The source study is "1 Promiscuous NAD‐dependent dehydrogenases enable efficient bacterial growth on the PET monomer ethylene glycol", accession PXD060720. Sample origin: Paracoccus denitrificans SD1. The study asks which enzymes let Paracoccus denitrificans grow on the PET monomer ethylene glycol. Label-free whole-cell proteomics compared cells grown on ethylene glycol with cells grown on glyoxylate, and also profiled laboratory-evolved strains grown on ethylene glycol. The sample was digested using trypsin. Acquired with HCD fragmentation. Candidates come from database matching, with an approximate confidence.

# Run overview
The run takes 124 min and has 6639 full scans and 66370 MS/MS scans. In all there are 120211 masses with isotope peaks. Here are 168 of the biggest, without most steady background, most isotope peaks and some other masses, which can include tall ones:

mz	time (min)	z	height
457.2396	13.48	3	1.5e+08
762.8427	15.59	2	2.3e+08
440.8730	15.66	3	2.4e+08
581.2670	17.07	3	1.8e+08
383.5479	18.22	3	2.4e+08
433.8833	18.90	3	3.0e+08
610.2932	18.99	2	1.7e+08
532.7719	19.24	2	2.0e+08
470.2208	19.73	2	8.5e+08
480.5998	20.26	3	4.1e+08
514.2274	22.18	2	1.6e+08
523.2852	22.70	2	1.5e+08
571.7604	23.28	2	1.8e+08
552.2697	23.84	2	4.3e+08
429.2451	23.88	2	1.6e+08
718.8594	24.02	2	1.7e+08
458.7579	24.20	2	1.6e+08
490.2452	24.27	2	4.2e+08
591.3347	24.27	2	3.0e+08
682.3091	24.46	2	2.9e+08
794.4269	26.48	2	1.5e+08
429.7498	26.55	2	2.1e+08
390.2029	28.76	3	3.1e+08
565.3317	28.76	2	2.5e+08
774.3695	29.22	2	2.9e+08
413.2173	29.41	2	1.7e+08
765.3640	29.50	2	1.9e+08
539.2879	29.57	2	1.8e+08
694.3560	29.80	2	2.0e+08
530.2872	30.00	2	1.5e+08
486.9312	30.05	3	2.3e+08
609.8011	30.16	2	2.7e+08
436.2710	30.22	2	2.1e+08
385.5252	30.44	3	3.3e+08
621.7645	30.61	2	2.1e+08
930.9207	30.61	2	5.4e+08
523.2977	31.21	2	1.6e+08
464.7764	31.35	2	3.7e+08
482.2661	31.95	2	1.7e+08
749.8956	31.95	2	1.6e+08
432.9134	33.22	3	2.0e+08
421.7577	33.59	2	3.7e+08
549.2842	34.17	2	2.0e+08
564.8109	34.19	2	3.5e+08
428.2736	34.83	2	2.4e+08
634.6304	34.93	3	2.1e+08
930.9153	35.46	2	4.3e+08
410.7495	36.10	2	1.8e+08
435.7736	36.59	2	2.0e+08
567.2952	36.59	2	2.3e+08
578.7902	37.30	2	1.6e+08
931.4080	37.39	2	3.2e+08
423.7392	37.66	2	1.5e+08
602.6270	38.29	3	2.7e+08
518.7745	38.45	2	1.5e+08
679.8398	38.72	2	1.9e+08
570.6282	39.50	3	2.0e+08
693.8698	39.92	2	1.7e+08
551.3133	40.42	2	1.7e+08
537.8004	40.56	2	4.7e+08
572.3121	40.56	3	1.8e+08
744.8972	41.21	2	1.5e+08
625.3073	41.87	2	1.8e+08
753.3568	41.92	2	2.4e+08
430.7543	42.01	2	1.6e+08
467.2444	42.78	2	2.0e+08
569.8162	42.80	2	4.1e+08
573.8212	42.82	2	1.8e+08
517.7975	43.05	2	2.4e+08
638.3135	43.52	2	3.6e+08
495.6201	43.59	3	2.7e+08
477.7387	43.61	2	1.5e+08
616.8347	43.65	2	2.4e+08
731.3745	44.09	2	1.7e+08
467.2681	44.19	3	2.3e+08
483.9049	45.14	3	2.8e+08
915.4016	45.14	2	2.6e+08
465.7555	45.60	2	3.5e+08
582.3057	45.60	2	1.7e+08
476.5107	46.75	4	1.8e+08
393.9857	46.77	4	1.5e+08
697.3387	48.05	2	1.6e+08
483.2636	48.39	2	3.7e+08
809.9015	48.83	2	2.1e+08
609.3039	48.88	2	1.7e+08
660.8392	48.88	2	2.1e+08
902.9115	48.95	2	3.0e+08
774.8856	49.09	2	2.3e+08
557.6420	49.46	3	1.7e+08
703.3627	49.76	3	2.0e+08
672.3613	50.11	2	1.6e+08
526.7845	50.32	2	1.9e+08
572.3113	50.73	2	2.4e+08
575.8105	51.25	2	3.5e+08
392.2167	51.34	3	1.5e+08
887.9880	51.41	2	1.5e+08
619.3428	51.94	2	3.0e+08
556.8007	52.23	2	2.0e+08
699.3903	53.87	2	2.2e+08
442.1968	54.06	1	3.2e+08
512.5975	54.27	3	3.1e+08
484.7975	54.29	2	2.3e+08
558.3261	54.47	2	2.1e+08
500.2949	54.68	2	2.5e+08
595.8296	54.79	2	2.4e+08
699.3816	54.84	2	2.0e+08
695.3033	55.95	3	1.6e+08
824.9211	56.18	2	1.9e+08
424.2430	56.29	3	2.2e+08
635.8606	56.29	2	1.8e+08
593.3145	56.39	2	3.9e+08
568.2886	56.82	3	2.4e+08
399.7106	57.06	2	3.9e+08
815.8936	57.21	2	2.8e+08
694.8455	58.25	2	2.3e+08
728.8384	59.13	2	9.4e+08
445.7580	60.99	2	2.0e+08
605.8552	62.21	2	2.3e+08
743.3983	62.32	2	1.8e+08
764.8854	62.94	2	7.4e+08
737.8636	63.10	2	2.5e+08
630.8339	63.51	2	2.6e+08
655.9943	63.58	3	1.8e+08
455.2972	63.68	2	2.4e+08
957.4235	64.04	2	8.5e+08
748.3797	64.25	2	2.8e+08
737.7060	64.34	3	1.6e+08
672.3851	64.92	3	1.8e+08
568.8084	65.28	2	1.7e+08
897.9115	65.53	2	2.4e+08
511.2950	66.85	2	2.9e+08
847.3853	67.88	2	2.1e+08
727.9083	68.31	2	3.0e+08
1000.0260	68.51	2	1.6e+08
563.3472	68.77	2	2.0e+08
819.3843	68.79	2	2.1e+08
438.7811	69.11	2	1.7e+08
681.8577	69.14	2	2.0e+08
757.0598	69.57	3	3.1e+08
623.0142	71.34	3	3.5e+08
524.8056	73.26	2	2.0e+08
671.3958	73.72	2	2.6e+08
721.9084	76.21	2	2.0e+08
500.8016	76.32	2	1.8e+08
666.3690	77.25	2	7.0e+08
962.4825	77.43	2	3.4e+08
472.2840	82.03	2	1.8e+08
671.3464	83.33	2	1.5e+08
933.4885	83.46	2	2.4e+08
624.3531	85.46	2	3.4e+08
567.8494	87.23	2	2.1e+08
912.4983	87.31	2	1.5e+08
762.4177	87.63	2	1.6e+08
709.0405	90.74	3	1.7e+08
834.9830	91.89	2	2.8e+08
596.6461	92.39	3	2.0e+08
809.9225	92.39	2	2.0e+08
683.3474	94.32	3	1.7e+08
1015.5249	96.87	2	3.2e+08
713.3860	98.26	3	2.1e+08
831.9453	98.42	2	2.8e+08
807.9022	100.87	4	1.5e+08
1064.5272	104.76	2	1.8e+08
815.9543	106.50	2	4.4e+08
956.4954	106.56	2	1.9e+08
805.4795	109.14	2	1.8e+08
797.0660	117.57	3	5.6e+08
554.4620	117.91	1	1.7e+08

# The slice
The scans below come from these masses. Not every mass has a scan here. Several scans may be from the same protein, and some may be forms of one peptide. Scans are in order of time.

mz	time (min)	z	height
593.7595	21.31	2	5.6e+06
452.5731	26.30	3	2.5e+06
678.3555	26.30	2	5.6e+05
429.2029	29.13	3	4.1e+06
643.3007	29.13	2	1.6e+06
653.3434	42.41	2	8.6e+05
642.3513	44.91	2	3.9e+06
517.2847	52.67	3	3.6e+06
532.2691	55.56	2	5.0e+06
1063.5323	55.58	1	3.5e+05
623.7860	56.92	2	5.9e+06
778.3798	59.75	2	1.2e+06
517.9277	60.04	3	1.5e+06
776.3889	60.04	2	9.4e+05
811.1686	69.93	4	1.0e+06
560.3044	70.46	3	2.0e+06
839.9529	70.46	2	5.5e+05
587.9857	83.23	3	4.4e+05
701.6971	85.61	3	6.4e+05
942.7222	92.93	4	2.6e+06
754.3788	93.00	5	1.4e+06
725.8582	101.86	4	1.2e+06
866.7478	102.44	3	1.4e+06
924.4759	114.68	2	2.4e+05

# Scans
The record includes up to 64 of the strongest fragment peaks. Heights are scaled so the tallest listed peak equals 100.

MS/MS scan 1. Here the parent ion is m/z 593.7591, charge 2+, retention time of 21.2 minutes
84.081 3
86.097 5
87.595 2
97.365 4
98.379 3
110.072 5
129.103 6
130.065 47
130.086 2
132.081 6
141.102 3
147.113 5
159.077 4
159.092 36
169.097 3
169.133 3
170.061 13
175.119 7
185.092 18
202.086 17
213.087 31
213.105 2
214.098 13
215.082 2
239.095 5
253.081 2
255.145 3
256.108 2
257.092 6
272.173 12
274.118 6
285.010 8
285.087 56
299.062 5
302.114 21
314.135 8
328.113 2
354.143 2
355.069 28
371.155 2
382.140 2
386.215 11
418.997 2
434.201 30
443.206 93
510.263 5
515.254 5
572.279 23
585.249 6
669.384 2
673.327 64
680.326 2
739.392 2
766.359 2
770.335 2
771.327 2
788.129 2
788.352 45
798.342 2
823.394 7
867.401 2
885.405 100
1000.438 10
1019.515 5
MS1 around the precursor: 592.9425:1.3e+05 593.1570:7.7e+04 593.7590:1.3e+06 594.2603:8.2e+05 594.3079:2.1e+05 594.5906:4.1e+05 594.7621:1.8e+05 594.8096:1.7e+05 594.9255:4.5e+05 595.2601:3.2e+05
Assignments: 175.119: y1 +R, 272.173: y2 +P, 386.215: y3 +N, 515.254: y4 +E, 572.279: y5 +G, 673.327: y6 +T, 788.352: y7 +D, 885.405: y8 +P, 443.206: y8++, 1000.438: y9 +D, 302.114: b2 +WD, 255.145: y2-NH3, 771.327: y7-NH3, 867.401: y8-H2O, 434.201: y8-H2O++, 274.118: a2, 585.249: precursor-NH3++, 159.077: internal-TG, 185.092: internal-DP-CO, 213.087: internal-DP, 314.135: internal-PDT, 328.113: internal-DPD, 371.155: internal-PDTG, 159.092: imm W
Match: WDPDTGENPR
Confidence: 99%

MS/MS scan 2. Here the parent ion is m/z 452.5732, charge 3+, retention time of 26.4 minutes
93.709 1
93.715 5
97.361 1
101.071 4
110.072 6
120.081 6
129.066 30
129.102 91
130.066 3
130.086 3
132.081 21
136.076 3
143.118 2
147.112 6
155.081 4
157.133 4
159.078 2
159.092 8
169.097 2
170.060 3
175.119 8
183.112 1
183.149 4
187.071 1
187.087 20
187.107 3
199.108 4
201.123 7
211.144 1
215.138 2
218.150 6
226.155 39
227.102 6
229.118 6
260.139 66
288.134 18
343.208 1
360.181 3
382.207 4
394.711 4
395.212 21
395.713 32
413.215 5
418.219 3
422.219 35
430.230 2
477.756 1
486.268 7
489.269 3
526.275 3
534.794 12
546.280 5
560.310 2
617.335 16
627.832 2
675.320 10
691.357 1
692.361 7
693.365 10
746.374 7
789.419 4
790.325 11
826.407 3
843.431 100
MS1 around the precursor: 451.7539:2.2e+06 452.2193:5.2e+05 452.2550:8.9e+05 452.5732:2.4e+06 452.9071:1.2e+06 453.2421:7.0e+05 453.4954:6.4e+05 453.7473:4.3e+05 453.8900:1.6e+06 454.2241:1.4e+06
Assignments: 175.119: y1 +R, 560.310: y5, 617.335: y6 +G, 746.374: y7 +E, 843.431: y8 +P, 422.219: y8++, 486.268: y9++ +K, 534.794: y10++ +P, 627.832: y11++ +W, 288.134: b2 +TW, 826.407: y8-NH3, 413.215: y8-H2O++, 477.756: y9-NH3++, 526.275: y10-NH3++, 260.139: a2, 101.071: internal-GA-CO, 129.066: internal-GA, 159.078: internal-EG-CO, 187.071: internal-EG, 199.108: internal-PE-CO, 226.155: internal-PK, 227.102: internal-PE, 159.092: imm W
Match: TWPKPEGATNVR
Confidence: 99%

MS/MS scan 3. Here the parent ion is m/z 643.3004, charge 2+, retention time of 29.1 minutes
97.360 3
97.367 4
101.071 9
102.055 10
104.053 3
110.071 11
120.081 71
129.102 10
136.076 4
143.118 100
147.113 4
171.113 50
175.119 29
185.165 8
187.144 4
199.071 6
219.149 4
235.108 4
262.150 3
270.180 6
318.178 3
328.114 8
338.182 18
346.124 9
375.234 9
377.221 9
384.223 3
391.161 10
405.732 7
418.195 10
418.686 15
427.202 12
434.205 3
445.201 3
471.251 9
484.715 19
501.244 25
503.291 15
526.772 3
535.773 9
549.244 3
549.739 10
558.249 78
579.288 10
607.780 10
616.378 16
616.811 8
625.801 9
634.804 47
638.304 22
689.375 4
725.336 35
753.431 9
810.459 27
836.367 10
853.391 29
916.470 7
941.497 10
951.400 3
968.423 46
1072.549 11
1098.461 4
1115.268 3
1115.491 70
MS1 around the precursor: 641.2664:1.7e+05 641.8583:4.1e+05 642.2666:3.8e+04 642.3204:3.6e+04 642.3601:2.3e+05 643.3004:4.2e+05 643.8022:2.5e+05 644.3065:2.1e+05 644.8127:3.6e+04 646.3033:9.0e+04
Assignments: 175.119: y1 +R, 338.182: y2 +Y, 501.244: y3 +Y, 638.304: y4 +H, 725.336: y5 +S, 853.391: y6 +Q, 427.202: y6++, 968.423: y7 +D, 484.715: y7++, 1115.491: y8 +F, 558.249: y8++, 607.780: y9++ +V, 171.113: b2 +AV, 318.178: b3 +F, 836.367: y6-NH3, 418.195: y6-H2O++, 418.686: y6-NH3++, 951.400: y7-NH3, 1098.461: y8-NH3, 549.244: y8-H2O++, 549.739: y8-NH3++, 143.118: a2, 391.161: internal-FDQ, 101.071: imm Q, 110.071: imm H, 120.081: imm F, 136.076: imm Y
Match: AVFDQSHYYR
Confidence: 99%

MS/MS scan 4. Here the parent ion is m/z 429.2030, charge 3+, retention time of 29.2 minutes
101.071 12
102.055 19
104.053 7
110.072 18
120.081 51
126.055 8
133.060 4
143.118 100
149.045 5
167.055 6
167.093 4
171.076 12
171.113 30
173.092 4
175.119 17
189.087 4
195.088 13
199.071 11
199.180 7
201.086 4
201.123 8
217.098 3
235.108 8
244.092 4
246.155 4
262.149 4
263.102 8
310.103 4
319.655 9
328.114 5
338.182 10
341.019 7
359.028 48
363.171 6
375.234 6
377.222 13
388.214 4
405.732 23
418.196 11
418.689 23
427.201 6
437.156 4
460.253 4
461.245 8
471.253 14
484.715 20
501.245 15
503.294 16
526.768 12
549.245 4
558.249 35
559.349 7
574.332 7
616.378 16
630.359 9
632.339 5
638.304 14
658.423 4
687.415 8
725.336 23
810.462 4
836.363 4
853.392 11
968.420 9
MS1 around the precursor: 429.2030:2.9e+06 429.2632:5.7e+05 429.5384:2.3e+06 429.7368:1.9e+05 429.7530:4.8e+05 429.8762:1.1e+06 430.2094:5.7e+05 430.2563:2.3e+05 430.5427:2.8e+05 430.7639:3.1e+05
Same neutral mass as scan 3, at another charge and at about the same time. Recurring here: scan 3's y3, y4, y5, y6, y6++, y7, y7++ and y8++.
Assignments: 175.119: y1 +R, 338.182: y2 +Y, 501.245: y3 +Y, 638.304: y4 +H, 319.655: y4++, 725.336: y5 +S, 363.171: y5++, 853.392: y6 +Q, 427.201: y6++, 968.420: y7 +D, 484.715: y7++, 558.249: y8++ +F, 171.113: b2 +AV, 836.363: y6-NH3, 418.196: y6-H2O++, 418.689: y6-NH3++, 549.245: y8-H2O++, 143.118: a2, 235.108: internal-FD-CO, 244.092: internal-DQ, 263.102: internal-FD, 101.071: imm Q, 110.072: imm H, 120.081: imm F
Match: AVFDQSHYYR
Confidence: 99%

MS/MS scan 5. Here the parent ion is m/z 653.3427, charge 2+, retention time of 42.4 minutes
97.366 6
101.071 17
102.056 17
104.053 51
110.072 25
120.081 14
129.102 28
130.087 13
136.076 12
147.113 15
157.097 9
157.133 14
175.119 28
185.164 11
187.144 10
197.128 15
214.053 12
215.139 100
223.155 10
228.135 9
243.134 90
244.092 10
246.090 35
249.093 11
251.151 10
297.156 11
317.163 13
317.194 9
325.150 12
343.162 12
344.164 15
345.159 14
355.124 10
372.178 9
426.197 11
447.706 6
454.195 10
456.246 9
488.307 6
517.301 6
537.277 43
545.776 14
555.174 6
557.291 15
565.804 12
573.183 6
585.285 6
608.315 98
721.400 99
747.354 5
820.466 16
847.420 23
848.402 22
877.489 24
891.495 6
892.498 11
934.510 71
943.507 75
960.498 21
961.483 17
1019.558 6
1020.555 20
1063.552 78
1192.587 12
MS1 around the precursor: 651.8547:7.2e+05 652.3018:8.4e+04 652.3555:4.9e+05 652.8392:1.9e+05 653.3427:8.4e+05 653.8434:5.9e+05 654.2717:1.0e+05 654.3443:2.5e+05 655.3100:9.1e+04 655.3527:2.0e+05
Assignments: 175.119: y1 +R, 317.194: y3 +AA, 537.277: y5 +GY, 608.315: y6 +A, 721.400: y7 +I, 820.466: y8 +V, 877.489: y9 +G, 934.510: y10 +G, 1063.552: y11 +E, 1192.587: y12 +E, 243.134: b2 +LE, 372.178: b3 +E, 585.285: b6 +GGV, 215.139: a2, 557.291: a6, 129.102: internal-GV-CO, 157.097: internal-GV, 244.092: internal-EGG, 343.162: internal-EGGV, 102.056: imm E, 136.076: imm Y
Match: LEEGGVIAGYAAR
Confidence: 99%
Likely interfering peptide: GGMVLTNDADIAK, charge 2, m/z 652.83; its peaks: 147.113: y1, 246.090: b3, 345.159: b4, 517.301: y5, 847.420: y8, 960.498: y9

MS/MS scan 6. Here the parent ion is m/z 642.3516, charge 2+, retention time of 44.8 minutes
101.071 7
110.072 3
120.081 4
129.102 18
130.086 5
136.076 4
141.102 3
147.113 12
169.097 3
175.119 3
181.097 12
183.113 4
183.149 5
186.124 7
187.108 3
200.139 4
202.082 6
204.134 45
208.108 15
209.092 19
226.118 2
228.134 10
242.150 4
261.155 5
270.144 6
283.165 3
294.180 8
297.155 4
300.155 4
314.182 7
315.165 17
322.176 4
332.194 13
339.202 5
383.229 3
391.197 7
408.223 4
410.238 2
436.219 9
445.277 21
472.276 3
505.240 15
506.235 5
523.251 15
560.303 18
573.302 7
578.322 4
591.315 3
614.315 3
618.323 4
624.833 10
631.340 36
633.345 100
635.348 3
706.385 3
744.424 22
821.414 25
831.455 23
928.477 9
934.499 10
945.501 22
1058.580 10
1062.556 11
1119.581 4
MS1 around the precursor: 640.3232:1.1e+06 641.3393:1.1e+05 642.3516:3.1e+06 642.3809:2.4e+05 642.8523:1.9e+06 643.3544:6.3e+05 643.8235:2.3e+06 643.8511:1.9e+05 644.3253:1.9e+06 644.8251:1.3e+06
Assignments: 147.113: y1 +K, 204.134: y2 +G, 332.194: y3 +Q, 445.277: y4 +L, 560.303: y5 +D, 631.340: y6 +A, 744.424: y7 +L, 831.455: y8 +S, 945.501: y9 +N, 1058.580: y10 +I, 578.322: y11++ +P, 226.118: b2 +QP, 339.202: b3 +I, 129.102: y1-H2O, 130.086: y1-NH3, 186.124: y2-H2O, 187.108: y2-NH3, 314.182: y3-H2O, 315.165: y3-NH3, 614.315: y6-NH3, 928.477: y9-NH3, 208.108: b2-H2O, 209.092: b2-NH3, 322.176: b3-NH3, 436.219: b4-NH3, 523.251: b5-NH3, 635.348: b6-H2O, 706.385: b7-H2O, 821.414: b8-H2O, 934.499: b9-H2O, 1062.556: b10-H2O, 1119.581: b11-H2O, 101.071: a1, 633.345: precursor-H2O++, 200.139: internal-IN-CO, 202.082: internal-NS, 228.134: internal-IN, 242.150: internal-LQ, 300.155: internal-LAD
Match: QPINSLADLQGK
Confidence: 99%

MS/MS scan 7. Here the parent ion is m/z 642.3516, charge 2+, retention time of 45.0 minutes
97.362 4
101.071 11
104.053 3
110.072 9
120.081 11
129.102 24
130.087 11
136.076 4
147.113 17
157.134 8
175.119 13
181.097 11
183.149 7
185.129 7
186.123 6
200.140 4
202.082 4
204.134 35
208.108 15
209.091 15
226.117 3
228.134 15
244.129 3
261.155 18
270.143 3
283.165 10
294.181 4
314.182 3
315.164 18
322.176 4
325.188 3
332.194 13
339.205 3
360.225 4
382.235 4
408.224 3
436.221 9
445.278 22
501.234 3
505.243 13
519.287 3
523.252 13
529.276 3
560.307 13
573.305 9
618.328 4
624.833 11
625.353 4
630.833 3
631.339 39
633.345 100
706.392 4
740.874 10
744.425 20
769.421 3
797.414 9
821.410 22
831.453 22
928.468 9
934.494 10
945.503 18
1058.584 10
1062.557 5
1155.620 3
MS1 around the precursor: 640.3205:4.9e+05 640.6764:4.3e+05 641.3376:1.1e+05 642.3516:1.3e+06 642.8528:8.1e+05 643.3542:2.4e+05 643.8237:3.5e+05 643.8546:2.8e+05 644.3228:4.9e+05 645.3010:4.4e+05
Same precursor as scan 6 and at about the same time. Recurring here: that scan's y3, y4, y5, y6, y7, y8, y9 and y10.
Assignments: 147.113: y1 +K, 204.134: y2 +G, 332.194: y3 +Q, 445.278: y4 +L, 560.307: y5 +D, 631.339: y6 +A, 744.425: y7 +L, 831.453: y8 +S, 945.503: y9 +N, 1058.584: y10 +I, 1155.620: y11 +P, 226.117: b2 +QP, 339.205: b3 +I, 129.102: y1-H2O, 130.087: y1-NH3, 186.123: y2-H2O, 314.182: y3-H2O, 315.164: y3-NH3, 928.468: y9-NH3, 208.108: b2-H2O, 209.091: b2-NH3, 322.176: b3-NH3, 436.221: b4-NH3, 523.252: b5-NH3, 706.392: b7-H2O, 821.410: b8-H2O, 934.494: b9-H2O, 1062.557: b10-H2O, 101.071: a1, 633.345: precursor-H2O++, 157.134: internal-LA-CO, 185.129: internal-LA, 200.140: internal-IN-CO, 202.082: internal-NS, 228.134: internal-IN, 325.188: internal-PIN
Match: QPINSLADLQGK
Confidence: 99%

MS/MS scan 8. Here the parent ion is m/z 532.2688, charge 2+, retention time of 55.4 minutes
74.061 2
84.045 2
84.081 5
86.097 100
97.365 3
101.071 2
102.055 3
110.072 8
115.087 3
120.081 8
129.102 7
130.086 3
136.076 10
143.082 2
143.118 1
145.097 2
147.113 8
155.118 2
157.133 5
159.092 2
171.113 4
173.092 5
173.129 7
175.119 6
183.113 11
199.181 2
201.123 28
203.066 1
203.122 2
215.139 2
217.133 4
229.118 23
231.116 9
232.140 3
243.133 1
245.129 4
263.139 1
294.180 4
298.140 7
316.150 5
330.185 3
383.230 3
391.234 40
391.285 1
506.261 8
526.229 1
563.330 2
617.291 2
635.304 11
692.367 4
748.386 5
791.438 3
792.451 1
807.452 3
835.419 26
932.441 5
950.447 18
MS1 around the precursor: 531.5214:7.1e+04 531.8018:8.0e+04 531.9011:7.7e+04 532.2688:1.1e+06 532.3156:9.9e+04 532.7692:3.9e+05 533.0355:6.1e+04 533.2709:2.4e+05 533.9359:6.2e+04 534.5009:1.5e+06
Assignments: 147.113: y1 +K, 294.180: y2 +F, 391.234: y3 +P, 506.261: y4 +D, 635.304: y5 +E, 748.386: y6 +L, 835.419: y7 +S, 950.447: y8 +D, 229.118: b2 +LD, 316.150: b3 +S, 129.102: y1-H2O, 130.086: y1-NH3, 617.291: y5-H2O, 932.441: y8-H2O, 298.140: b3-H2O, 201.123: a2, 203.066: internal-DS, 215.139: internal-LE-CO, 217.133: internal-PF-CO, 243.133: internal-LE, 245.129: internal-PF, 84.045: imm E-H2O, 84.081: imm K-NH3, 86.097: imm L/I, 102.055: imm E, 120.081: imm F
Match: LDSLEDPFK
Confidence: 99%

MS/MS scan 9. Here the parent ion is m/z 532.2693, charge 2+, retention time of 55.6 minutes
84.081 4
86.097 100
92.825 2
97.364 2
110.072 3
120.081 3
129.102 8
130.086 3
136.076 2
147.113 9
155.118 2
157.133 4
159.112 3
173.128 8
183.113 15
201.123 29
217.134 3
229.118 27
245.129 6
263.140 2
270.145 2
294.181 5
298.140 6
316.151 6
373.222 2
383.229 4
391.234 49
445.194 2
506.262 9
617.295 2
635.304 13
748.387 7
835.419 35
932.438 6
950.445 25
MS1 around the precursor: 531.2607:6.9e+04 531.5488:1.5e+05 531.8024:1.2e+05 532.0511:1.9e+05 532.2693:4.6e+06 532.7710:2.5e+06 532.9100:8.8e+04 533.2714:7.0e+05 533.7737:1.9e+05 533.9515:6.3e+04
Same precursor as scan 8 and at about the same time. Shared peaks include that scan's y1, y2, y3, y4, y5, y6, y7 and y8.
Assignments: 147.113: y1 +K, 294.181: y2 +F, 391.234: y3 +P, 506.262: y4 +D, 635.304: y5 +E, 748.387: y6 +L, 835.419: y7 +S, 950.445: y8 +D, 229.118: b2 +LD, 316.151: b3 +S, 129.102: y1-H2O, 130.086: y1-NH3, 373.222: y3-H2O, 617.295: y5-H2O, 932.438: y8-H2O, 298.140: b3-H2O, 201.123: a2, 217.134: internal-PF-CO, 245.129: internal-PF, 445.194: internal-DSLE, 84.081: imm K-NH3, 86.097: imm L/I, 120.081: imm F
Match: LDSLEDPFK
Confidence: 99%

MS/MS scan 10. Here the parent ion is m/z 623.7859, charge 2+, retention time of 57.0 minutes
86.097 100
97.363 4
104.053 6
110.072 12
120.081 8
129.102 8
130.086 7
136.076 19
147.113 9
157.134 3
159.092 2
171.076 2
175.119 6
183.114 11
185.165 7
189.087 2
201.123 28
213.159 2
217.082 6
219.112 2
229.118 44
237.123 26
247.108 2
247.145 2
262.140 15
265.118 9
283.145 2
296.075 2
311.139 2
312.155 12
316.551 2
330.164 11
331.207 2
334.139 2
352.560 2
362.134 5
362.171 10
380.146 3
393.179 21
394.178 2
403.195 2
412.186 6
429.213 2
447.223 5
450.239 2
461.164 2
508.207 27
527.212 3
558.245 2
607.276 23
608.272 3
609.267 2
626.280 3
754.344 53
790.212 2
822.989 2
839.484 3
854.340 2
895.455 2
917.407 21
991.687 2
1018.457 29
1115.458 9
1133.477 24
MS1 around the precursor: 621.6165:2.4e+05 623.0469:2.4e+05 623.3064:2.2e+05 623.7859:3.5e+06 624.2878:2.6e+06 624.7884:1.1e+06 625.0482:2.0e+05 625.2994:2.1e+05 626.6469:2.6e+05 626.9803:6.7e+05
Assignments: 147.113: y1 +K, 262.140: y2 +D, 393.179: y3 +M, 508.207: y4 +D, 607.276: y5 +V, 754.344: y6 +F, 917.407: y7 +Y, 1018.457: y8 +T, 1133.477: y9 +D, 229.118: b2 +ID, 330.164: b3 +T, 129.102: y1-H2O, 130.086: y1-NH3, 558.245: y9-H2O++, 312.155: b3-H2O, 201.123: a2, 189.087: internal-DT-CO, 217.082: internal-DT, 237.123: internal-TY-CO, 247.108: internal-TY-H2O, 247.145: internal-FV, 265.118: internal-TY, 283.145: internal-YF-CO, 311.139: internal-YF, 362.134: internal-DTY-H2O, 362.171: internal-FVD, 380.146: internal-DTY, 394.178: internal-TYF-H2O, 412.186: internal-TYF, 527.212: internal-DTYF, 86.097: imm L/I, 104.053: imm M, 120.081: imm F, 136.076: imm Y
Match: IDTYFVDMDK
Confidence: 99%

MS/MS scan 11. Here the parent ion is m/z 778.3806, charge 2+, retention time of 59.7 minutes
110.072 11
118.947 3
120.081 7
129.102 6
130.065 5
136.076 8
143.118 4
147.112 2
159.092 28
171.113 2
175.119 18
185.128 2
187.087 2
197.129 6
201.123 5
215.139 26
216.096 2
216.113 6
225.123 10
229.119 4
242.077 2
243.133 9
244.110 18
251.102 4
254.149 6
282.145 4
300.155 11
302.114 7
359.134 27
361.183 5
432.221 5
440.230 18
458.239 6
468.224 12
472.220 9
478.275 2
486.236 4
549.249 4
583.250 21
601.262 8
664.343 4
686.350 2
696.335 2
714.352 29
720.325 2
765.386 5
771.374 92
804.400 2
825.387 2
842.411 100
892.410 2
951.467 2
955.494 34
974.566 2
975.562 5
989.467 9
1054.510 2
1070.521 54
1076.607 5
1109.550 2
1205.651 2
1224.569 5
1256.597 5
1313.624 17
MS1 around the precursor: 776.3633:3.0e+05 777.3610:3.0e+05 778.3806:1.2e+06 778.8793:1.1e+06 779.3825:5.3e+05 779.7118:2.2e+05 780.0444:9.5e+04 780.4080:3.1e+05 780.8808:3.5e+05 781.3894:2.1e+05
Assignments: 175.119: y1 +R, 361.183: y3 +GE, 432.221: y4 +A, 771.374: y8, 955.494: y10 +IA, 1070.521: y11 +D, 1256.597: y12 +W, 1313.624: y13 +G, 243.133: b2 +EL, 300.155: b3 +G, 486.236: b4 +W, 601.262: b5 +D, 714.352: b6 +I, 842.411: b8 +AG, 825.387: y9-NH3, 225.123: b2-H2O, 282.145: b3-H2O, 468.224: b4-H2O, 583.250: b5-H2O, 696.335: b6-H2O, 215.139: a2, 458.239: a4, 686.350: a6, 143.118: internal-LG-CO, 171.113: internal-LG, 185.128: internal-IA, 201.123: internal-DI-CO, 216.113: internal-GW-CO, 229.119: internal-DI, 244.110: internal-GW, 302.114: internal-WD, 359.134: internal-GWD, 472.220: internal-LGWD, 159.092: imm W
Match: ELGWDIAGPNAAGER
Confidence: 99%

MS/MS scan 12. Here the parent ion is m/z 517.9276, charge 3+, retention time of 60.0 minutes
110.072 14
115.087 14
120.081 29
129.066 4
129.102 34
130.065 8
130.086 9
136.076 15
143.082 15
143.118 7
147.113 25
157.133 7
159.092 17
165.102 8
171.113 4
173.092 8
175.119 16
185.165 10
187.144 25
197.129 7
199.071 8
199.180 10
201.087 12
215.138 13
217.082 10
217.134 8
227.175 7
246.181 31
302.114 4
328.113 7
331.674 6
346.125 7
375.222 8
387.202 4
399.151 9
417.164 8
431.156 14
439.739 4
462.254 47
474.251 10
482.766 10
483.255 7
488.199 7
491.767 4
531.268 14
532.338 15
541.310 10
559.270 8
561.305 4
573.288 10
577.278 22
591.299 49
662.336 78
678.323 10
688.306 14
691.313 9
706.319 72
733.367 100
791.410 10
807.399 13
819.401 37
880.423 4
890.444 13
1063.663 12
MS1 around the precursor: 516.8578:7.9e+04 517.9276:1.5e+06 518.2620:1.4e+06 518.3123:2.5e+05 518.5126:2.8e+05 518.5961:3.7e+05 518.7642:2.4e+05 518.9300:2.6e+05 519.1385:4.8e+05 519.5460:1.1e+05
Assignments: 147.113: y1 +K, 246.181: y2 +V, 375.222: y3 +E, 591.299: y5 +ES, 662.336: y6 +A, 331.674: y6++, 733.367: y7 +A, 462.254: b3 +KFW, 577.278: b4 +D, 706.319: b5 +E, 819.401: b6 +I, 890.444: b7 +A, 129.102: y1-H2O, 130.086: y1-NH3, 573.288: y5-H2O, 559.270: b4-H2O, 688.306: b5-H2O, 678.323: a5, 791.410: a6, 115.087: internal-AA-CO, 143.082: internal-AA, 173.092: internal-AE-CO, 199.071: internal-ES-H2O, 201.087: internal-AE, 217.082: internal-ES, 302.114: internal-WD, 328.113: internal-ESE-H2O, 346.125: internal-ESE, 417.164: internal-AESE, 431.156: internal-WDE, 120.081: imm F, 159.092: imm W
Match: KFWDEIAAESEVK
Confidence: 99%

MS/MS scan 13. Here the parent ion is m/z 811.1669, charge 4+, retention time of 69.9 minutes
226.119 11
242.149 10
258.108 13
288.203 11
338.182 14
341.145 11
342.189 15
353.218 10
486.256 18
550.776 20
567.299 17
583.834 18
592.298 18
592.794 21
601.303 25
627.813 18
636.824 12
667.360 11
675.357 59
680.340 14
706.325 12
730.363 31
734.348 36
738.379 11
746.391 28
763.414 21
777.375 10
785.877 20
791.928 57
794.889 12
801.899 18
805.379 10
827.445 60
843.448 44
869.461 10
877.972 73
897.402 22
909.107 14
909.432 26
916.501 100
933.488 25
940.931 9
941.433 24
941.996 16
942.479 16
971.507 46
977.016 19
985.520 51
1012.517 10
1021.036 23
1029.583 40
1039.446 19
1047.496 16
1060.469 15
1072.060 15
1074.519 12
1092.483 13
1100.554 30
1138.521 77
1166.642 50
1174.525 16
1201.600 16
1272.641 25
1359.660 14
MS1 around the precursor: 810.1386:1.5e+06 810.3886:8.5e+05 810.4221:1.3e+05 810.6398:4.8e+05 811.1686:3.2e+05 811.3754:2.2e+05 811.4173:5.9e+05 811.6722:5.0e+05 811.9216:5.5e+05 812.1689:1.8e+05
Assignments: 675.357: y7, 338.182: y7++, 746.391: y8 +A, 916.501: y10 +GL, 1029.583: y11 +I, 1166.642: y12 +H, 763.414: y15++ +PYV, 791.928: y16++ +G, 827.445: y17++ +A, 877.972: y18++ +T, 941.996: y19++ +Q, 985.520: y20++ +S, 1021.036: y21++ +A, 342.189: b3 +ANR, 567.299: b5 +PQ, 730.363: b6 +Y, 843.448: b7 +L, 971.507: b8 +Q, 486.256: b8++, 1100.554: b9 +E, 550.776: b9++, 1201.600: b10 +T, 601.303: b10++, 1272.641: b11 +A, 636.824: b11++, 1359.660: b12 +S, 680.340: b12++, 794.889: b14++ +QT, 869.461: y18-NH3++, 933.488: y19-NH3++, 1012.517: y21-NH3++, 592.298: b10-H2O++, 592.794: b10-NH3++, 627.813: b11-H2O++, 785.877: b14-H2O++, 226.119: internal-PQ, 242.149: internal-LQ, 258.108: internal-QE, 667.360: internal-PYVHIG
Match: ANRPQYLQETASQTAGPYVHIGLAPGAAGFR
Confidence: 99%

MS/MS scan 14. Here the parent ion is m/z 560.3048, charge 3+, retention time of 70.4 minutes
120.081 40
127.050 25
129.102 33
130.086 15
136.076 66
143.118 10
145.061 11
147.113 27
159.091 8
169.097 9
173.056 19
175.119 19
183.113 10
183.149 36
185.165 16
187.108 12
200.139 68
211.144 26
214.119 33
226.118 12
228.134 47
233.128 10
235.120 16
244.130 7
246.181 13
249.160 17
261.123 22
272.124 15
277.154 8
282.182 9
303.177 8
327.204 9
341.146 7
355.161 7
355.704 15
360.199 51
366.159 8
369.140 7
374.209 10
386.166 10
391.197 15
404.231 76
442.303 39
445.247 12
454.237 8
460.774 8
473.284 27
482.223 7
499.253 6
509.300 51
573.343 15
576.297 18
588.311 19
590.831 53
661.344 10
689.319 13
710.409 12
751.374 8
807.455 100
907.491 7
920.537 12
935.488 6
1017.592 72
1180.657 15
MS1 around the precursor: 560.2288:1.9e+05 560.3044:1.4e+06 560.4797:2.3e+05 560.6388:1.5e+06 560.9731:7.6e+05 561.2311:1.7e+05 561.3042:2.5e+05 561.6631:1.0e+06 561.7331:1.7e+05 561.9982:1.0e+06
Assignments: 147.113: y1 +K, 246.181: y2 +V, 442.303: y4 +PV, 573.343: y5 +M, 710.409: y6 +H, 355.704: y6++, 807.455: y7 +P, 404.231: y7++, 920.537: y8 +L, 460.774: y8++, 1017.592: y9 +P, 509.300: y9++, 1180.657: y10 +Y, 590.831: y10++, 173.056: b2 +GD, 272.124: b3 +V, 386.166: b4 +N, 499.253: b5 +I, 129.102: y1-H2O, 130.086: y1-NH3, 369.140: b4-NH3, 482.223: b5-NH3, 145.061: a2, 244.130: a3, 183.149: internal-PL-CO, 200.139: internal-NI-CO, 211.144: internal-PL, 214.119: internal-VN, 228.134: internal-NI, 233.128: internal-YP-CO, 235.120: internal-PH, 249.160: internal-IY-CO, 261.123: internal-YP, 277.154: internal-IY, 327.204: internal-VNI, 366.159: internal-PHM, 374.209: internal-IYP, 391.197: internal-NIY, 576.297: internal-PLPHM, 136.076: imm Y
Match: GDVNIYPLPHMPVVK
Confidence: 99%

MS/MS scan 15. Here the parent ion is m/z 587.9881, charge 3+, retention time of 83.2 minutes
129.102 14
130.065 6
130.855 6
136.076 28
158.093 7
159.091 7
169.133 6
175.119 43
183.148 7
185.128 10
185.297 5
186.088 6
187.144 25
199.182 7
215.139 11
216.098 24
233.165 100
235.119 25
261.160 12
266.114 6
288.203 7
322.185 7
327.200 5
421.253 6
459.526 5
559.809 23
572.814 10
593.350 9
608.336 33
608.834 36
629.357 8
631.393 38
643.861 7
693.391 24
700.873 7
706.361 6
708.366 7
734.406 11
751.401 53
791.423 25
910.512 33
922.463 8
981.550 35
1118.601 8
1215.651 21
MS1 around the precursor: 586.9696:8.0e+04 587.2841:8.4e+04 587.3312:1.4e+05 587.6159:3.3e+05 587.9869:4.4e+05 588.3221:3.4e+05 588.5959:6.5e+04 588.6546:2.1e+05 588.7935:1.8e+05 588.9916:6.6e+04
Assignments: 175.119: y1 +R, 593.350: y5, 910.512: y8 +GLF, 981.550: y9 +A, 1118.601: y10 +H, 559.809: y10++, 1215.651: y11 +P, 608.336: y11++, 643.861: y12++ +A, 700.873: y13++ +N, 751.401: y14++ +T, 261.160: b2 +FI, 158.093: y1-NH3, 233.165: a2, 186.088: internal-NA, 187.144: internal-IT-CO, 215.139: internal-IT, 216.098: internal-TN, 235.119: internal-PH, 608.834: y11++ M+1
Match: FITNAPHAGLFTVFAR
Confidence: 99%

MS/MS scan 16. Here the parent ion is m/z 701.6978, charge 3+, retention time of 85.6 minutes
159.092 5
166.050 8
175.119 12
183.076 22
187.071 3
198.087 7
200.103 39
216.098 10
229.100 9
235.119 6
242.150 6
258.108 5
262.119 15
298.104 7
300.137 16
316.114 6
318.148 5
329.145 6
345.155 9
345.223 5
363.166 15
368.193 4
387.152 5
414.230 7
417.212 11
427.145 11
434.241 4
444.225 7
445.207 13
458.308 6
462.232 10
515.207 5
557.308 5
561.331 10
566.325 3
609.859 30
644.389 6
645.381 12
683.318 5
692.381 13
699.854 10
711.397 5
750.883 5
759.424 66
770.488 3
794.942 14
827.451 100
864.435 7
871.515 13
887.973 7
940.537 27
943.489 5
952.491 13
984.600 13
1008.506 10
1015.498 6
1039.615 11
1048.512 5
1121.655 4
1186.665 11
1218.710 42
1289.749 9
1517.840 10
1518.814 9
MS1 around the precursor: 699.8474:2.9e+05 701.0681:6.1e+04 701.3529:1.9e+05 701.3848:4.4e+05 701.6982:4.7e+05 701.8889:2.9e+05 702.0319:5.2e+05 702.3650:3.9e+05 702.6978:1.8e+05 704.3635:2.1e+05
Assignments: 175.119: y1 +R, 345.223: y3 +VA, 458.308: y4 +I, 644.389: y5 +W, 871.515: y7 +NL, 984.600: y8 +L, 1121.655: y9 +H, 561.331: y9++, 1218.710: y10 +P, 609.859: y10++, 1289.749: y11 +A, 645.381: y11++, 1517.840: y13 +PM, 759.424: y13++, 794.942: y14++ +A, 887.973: y16++ +DA, 952.491: y17++ +E, 200.103: b2 +AQ, 329.145: b3 +E, 515.207: b5 +DA, 943.489: y17-H2O++, 183.076: b2-NH3, 427.145: b4-NH3, 187.071: internal-DA, 229.100: internal-PM, 235.119: internal-PH, 258.108: internal-QE, 298.104: internal-EDA-H2O, 300.137: internal-APM, 316.114: internal-EDA, 387.152: internal-EDAA, 159.092: imm W
Match: AQEDAAPMAPHLNLWIVAR
Confidence: 99%
Likely interfering peptide: QSFVLPAAWNIR, charge 2, m/z 701.38; its peaks: 216.098: b2, 363.166: b3, 462.232: b4, 827.451: y7, 940.537: y8, 1186.665: y10

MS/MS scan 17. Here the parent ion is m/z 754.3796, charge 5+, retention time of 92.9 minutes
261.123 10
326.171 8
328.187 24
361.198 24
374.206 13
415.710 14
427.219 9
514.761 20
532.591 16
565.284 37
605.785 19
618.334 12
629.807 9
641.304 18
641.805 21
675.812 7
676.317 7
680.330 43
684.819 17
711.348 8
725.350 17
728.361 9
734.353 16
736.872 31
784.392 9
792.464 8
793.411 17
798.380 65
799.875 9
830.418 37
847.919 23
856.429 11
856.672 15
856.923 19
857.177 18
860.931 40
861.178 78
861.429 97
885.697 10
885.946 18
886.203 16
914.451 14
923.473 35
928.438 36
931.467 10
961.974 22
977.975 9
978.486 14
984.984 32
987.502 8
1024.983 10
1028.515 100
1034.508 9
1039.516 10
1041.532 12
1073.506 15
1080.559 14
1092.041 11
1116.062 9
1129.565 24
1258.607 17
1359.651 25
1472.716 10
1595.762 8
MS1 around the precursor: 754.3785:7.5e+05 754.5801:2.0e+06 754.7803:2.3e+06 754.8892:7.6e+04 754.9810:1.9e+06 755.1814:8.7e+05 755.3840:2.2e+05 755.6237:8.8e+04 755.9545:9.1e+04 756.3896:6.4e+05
Assignments: 361.198: y2 +WR, 618.334: y4 +KE, 830.418: y6 +PD, 415.710: y6++, 931.467: y7 +T, 1028.515: y8 +P, 514.761: y8++, 1129.565: y9 +T, 565.284: y9++, 1258.607: y10 +E, 629.807: y10++, 1359.651: y11 +T, 680.330: y11++, 736.872: y12++ +I, 793.411: y13++ +L, 923.473: y15++ +PY, 987.502: y16++ +Q, 1080.559: y18++ +SV, 1116.062: y19++ +A, 856.429: y22+++ +AQH, 328.187: b3 +DLV, 961.974: b17++, 1092.041: b19++ +PY, 728.361: b19+++, 978.486: y16-H2O++, 261.123: internal-PY, 326.171: internal-PDL, 374.206: internal-PYL, 427.219: internal-PDLT, 711.348: internal-PDLTHF
Match: DLVPDLTHFYAQHASVQPYLITETPTPDKEWR
Confidence: 99%

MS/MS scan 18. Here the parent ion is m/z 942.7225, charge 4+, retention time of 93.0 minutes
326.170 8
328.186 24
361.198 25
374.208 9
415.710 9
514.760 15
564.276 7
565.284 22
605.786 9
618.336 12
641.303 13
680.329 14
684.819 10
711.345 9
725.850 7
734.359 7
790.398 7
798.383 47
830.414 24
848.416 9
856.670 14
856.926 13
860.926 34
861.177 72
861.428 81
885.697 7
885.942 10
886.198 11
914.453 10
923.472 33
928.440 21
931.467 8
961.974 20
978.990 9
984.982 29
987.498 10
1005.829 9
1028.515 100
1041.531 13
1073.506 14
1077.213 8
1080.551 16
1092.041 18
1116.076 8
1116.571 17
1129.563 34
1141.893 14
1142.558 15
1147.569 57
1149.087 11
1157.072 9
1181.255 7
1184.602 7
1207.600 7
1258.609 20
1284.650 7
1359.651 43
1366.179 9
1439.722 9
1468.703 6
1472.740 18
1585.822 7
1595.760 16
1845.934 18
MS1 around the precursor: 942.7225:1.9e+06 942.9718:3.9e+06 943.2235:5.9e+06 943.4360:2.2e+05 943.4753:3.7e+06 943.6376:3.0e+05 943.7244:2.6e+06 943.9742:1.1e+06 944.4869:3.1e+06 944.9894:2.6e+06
The same neutral mass as scan 17, in a different charge state and at about the same time. Recurring here: scan 17's y9++, y10, y11, y11++, y15++, y16++, y18++ and y19++.
Assignments: 361.198: y2 +WR, 618.336: y4 +KE, 830.414: y6 +PD, 415.710: y6++, 931.467: y7 +T, 1028.515: y8 +P, 514.760: y8++, 1129.563: y9 +T, 565.284: y9++, 1258.609: y10 +E, 1359.651: y11 +T, 680.329: y11++, 1472.740: y12 +I, 1585.822: y13 +L, 1845.934: y15 +PY, 923.472: y15++, 987.498: y16++ +Q, 1080.551: y18++ +SV, 1116.076: y19++ +A, 1184.602: y20++ +H, 1147.569: y29+++, 860.926: y29++++, 885.697: y30++++ +V, 328.186: b3 +DLV, 848.416: b15++, 961.974: b17++ +VQ, 1092.041: b19++ +PY, 978.990: y16-NH3++, 326.170: internal-PDL, 374.208: internal-PYL, 564.276: internal-PDLTH, 711.345: internal-PDLTHF, 861.177: y29++++ M+1, 861.428: y29++++ M+2, 885.942: y30++++ M+1, 886.198: y30++++ M+2, 1116.571: y19++ M+1
Match: DLVPDLTHFYAQHASVQPYLITETPTPDKEWR
Confidence: 99%

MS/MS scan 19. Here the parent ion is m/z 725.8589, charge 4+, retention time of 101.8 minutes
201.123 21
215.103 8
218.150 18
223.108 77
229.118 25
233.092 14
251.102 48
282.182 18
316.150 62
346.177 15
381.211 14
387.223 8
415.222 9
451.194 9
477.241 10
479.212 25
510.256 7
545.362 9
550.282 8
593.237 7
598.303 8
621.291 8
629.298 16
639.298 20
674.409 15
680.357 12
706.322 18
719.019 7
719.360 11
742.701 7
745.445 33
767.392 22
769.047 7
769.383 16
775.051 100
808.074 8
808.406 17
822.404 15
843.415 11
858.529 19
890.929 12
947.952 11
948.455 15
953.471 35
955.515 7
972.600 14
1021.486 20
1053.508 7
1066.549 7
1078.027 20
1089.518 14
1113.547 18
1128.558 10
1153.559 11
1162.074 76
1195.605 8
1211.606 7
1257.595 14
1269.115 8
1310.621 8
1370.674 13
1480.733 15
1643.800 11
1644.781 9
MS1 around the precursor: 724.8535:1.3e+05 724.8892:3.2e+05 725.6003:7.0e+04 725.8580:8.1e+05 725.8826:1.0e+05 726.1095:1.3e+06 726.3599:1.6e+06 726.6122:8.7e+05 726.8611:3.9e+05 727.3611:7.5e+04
Assignments: 218.150: y2 +AK, 381.211: y3 +Y, 510.256: y4 +E, 639.298: y5 +E, 767.392: y6 +K, 953.471: y7 +W, 477.241: y7++, 1066.549: y8 +I, 1195.605: y9 +E, 598.303: y9++, 1310.621: y10 +D, 1480.733: y12 +GL, 1643.800: y13 +Y, 822.404: y13++, 890.929: y14++ +H, 947.952: y15++ +N, 1021.486: y16++ +F, 1078.027: y17++ +L, 719.019: y17+++, 1113.547: y18++ +A, 742.701: y18+++, 1162.074: y19++ +P, 775.051: y19+++, 1211.606: y20++ +V, 808.074: y20+++, 1269.115: y21++ +D, 251.102: b2 +YS, 479.212: b4 +LD, 201.123: y2-NH3, 621.291: y5-H2O, 1153.559: y19-NH3++, 233.092: b2-H2O, 346.177: b3-H2O, 223.108: a2, 215.103: internal-DV, 229.118: internal-LD, 282.182: internal-PAL, 316.150: internal-SLD, 415.222: internal-SLDV, 719.360: y17+++ M+1, 808.406: y20+++ M+1, 948.455: y15++ M+1
Match: YSLDVPALFNHYGLDEIWKEEYAK
Confidence: 99%

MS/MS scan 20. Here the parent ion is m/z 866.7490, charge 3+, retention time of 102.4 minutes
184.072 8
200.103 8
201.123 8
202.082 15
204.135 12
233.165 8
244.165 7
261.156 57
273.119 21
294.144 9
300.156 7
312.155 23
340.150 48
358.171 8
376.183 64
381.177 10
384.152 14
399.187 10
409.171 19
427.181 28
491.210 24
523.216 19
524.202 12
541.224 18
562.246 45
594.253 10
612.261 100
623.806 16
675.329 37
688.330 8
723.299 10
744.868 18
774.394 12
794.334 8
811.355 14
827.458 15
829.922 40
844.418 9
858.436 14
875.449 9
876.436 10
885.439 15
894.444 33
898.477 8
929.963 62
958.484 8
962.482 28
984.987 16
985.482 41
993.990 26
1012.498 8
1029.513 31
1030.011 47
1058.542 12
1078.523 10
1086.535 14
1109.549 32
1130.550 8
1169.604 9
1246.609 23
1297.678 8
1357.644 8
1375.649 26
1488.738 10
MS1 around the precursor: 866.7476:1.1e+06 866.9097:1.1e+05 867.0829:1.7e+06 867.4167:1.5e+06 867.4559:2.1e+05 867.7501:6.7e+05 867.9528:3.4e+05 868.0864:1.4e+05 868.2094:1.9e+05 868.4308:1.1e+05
Assignments: none
Match: unknown

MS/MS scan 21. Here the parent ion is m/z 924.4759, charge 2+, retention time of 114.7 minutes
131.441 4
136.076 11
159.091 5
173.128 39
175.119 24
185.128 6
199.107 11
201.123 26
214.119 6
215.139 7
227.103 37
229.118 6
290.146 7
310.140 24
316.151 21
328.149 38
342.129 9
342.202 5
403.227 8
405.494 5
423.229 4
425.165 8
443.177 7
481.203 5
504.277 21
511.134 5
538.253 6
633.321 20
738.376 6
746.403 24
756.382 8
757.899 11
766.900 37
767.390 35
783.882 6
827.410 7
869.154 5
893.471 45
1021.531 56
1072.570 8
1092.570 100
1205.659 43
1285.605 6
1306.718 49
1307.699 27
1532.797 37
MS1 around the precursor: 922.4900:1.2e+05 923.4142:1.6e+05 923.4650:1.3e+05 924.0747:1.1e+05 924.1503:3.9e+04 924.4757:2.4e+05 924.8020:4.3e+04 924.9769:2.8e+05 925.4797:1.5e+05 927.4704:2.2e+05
Assignments: 175.119: y1 +R, 290.146: y2 +D, 403.227: y3 +L, 504.277: y4 +T, 633.321: y5 +E, 746.403: y6 +L, 893.471: y7 +F, 1021.531: y8 +Q, 1092.570: y9 +A, 1205.659: y10 +L, 1306.718: y11 +T, 1532.797: y13 +PE, 766.900: y13++, 201.123: b2 +SL, 316.151: b3 +D, 756.382: b7, 827.410: b8 +A, 757.899: y13-H2O++, 738.376: b7-H2O, 173.128: a2, 185.128: internal-LA, 199.107: internal-PE-CO, 215.139: internal-TL, 227.103: internal-PE, 229.118: internal-LD, 310.140: internal-PET-H2O, 328.149: internal-PET, 342.129: internal-DPE, 443.177: internal-DPET
Match: SLDPETLAQFLETLDR
Confidence: 99%

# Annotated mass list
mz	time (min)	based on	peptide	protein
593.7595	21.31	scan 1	WDPDTGENPR	sdhB
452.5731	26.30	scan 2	TWPKPEGATNVR	sdhB
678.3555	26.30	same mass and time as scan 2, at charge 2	TWPKPEGATNVR	sdhB
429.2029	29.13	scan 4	AVFDQSHYYR	TRAP dicarboxylate transporter-DctP subunit (A1BAR5)
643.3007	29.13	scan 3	AVFDQSHYYR	TRAP dicarboxylate transporter-DctP subunit (A1BAR5)
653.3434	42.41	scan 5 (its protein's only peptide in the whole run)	LEEGGVIAGYAAR	Transcriptional regulator, AsnC family (A1BAZ3) (rests on one peptide)
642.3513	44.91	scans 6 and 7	QPINSLADLQGK	TRAP dicarboxylate transporter-DctP subunit (A1BAR5)
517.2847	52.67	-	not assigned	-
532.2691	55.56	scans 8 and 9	LDSLEDPFK	sdhB
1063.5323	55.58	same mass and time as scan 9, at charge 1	LDSLEDPFK	sdhB
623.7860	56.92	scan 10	IDTYFVDMDK	sdhB
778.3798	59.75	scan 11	ELGWDIAGPNAAGER	Protocatechuate 3,4-dioxygenase, alpha subunit (A1B7S0)
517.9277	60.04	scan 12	KFWDEIAAESEVK	TRAP dicarboxylate transporter-DctP subunit (A1BAR5)
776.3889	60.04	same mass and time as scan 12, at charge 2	KFWDEIAAESEVK	TRAP dicarboxylate transporter-DctP subunit (A1BAR5)
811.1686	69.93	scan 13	ANRPQYLQETASQTAGPYVHIGLAPGAAGFR	Protocatechuate 3,4-dioxygenase, alpha subunit (A1B7S0)
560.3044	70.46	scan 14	GDVNIYPLPHMPVVK	sdhB
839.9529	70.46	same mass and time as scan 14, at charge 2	GDVNIYPLPHMPVVK	sdhB
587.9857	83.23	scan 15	FITNAPHAGLFTVFAR	Butyryl-CoA dehydrogenase (A1AYH0)
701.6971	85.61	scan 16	AQEDAAPMAPHLNLWIVAR	Protocatechuate 3,4-dioxygenase, alpha subunit (A1B7S0)
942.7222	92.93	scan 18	DLVPDLTHFYAQHASVQPYLITETPTPDKEWR	sdhB
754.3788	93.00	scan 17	DLVPDLTHFYAQHASVQPYLITETPTPDKEWR	sdhB
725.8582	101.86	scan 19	YSLDVPALFNHYGLDEIWKEEYAK	TRAP dicarboxylate transporter-DctP subunit (A1BAR5)
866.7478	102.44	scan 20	not assigned	-
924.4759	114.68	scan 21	SLDPETLAQFLETLDR	Butyryl-CoA dehydrogenase (A1AYH0)

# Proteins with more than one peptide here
- Scans 1, 2, 8, 9, 10, 14, 17 and 18: 6 peptides of Succinate dehydrogenase iron-sulfur subunit (sdhB, Q59662). These scans cover residues 17-28, 35-54, 109-155 and 215-223 of its 259 residues.
- Scans 3, 4, 6, 7, 12 and 19: 4 peptides of TRAP dicarboxylate transporter-DctP subunit (Pden_4546, A1BAR5). These scans cover residues 118-141, 161-172, 264-273 and 310-322 of its 346 residues.
- Scans 11, 13 and 16: 3 peptides of Protocatechuate 3,4-dioxygenase, alpha subunit (Pden_3494, A1B7S0). These scans cover residues 8-38, 43-57 and 151-169 of its 236 residues.
- Scans 15 and 21: 2 peptides of Butyryl-CoA dehydrogenase (Pden_0198, A1AYH0). These scans cover residues 2-17 and 155-170 of its 386 residues.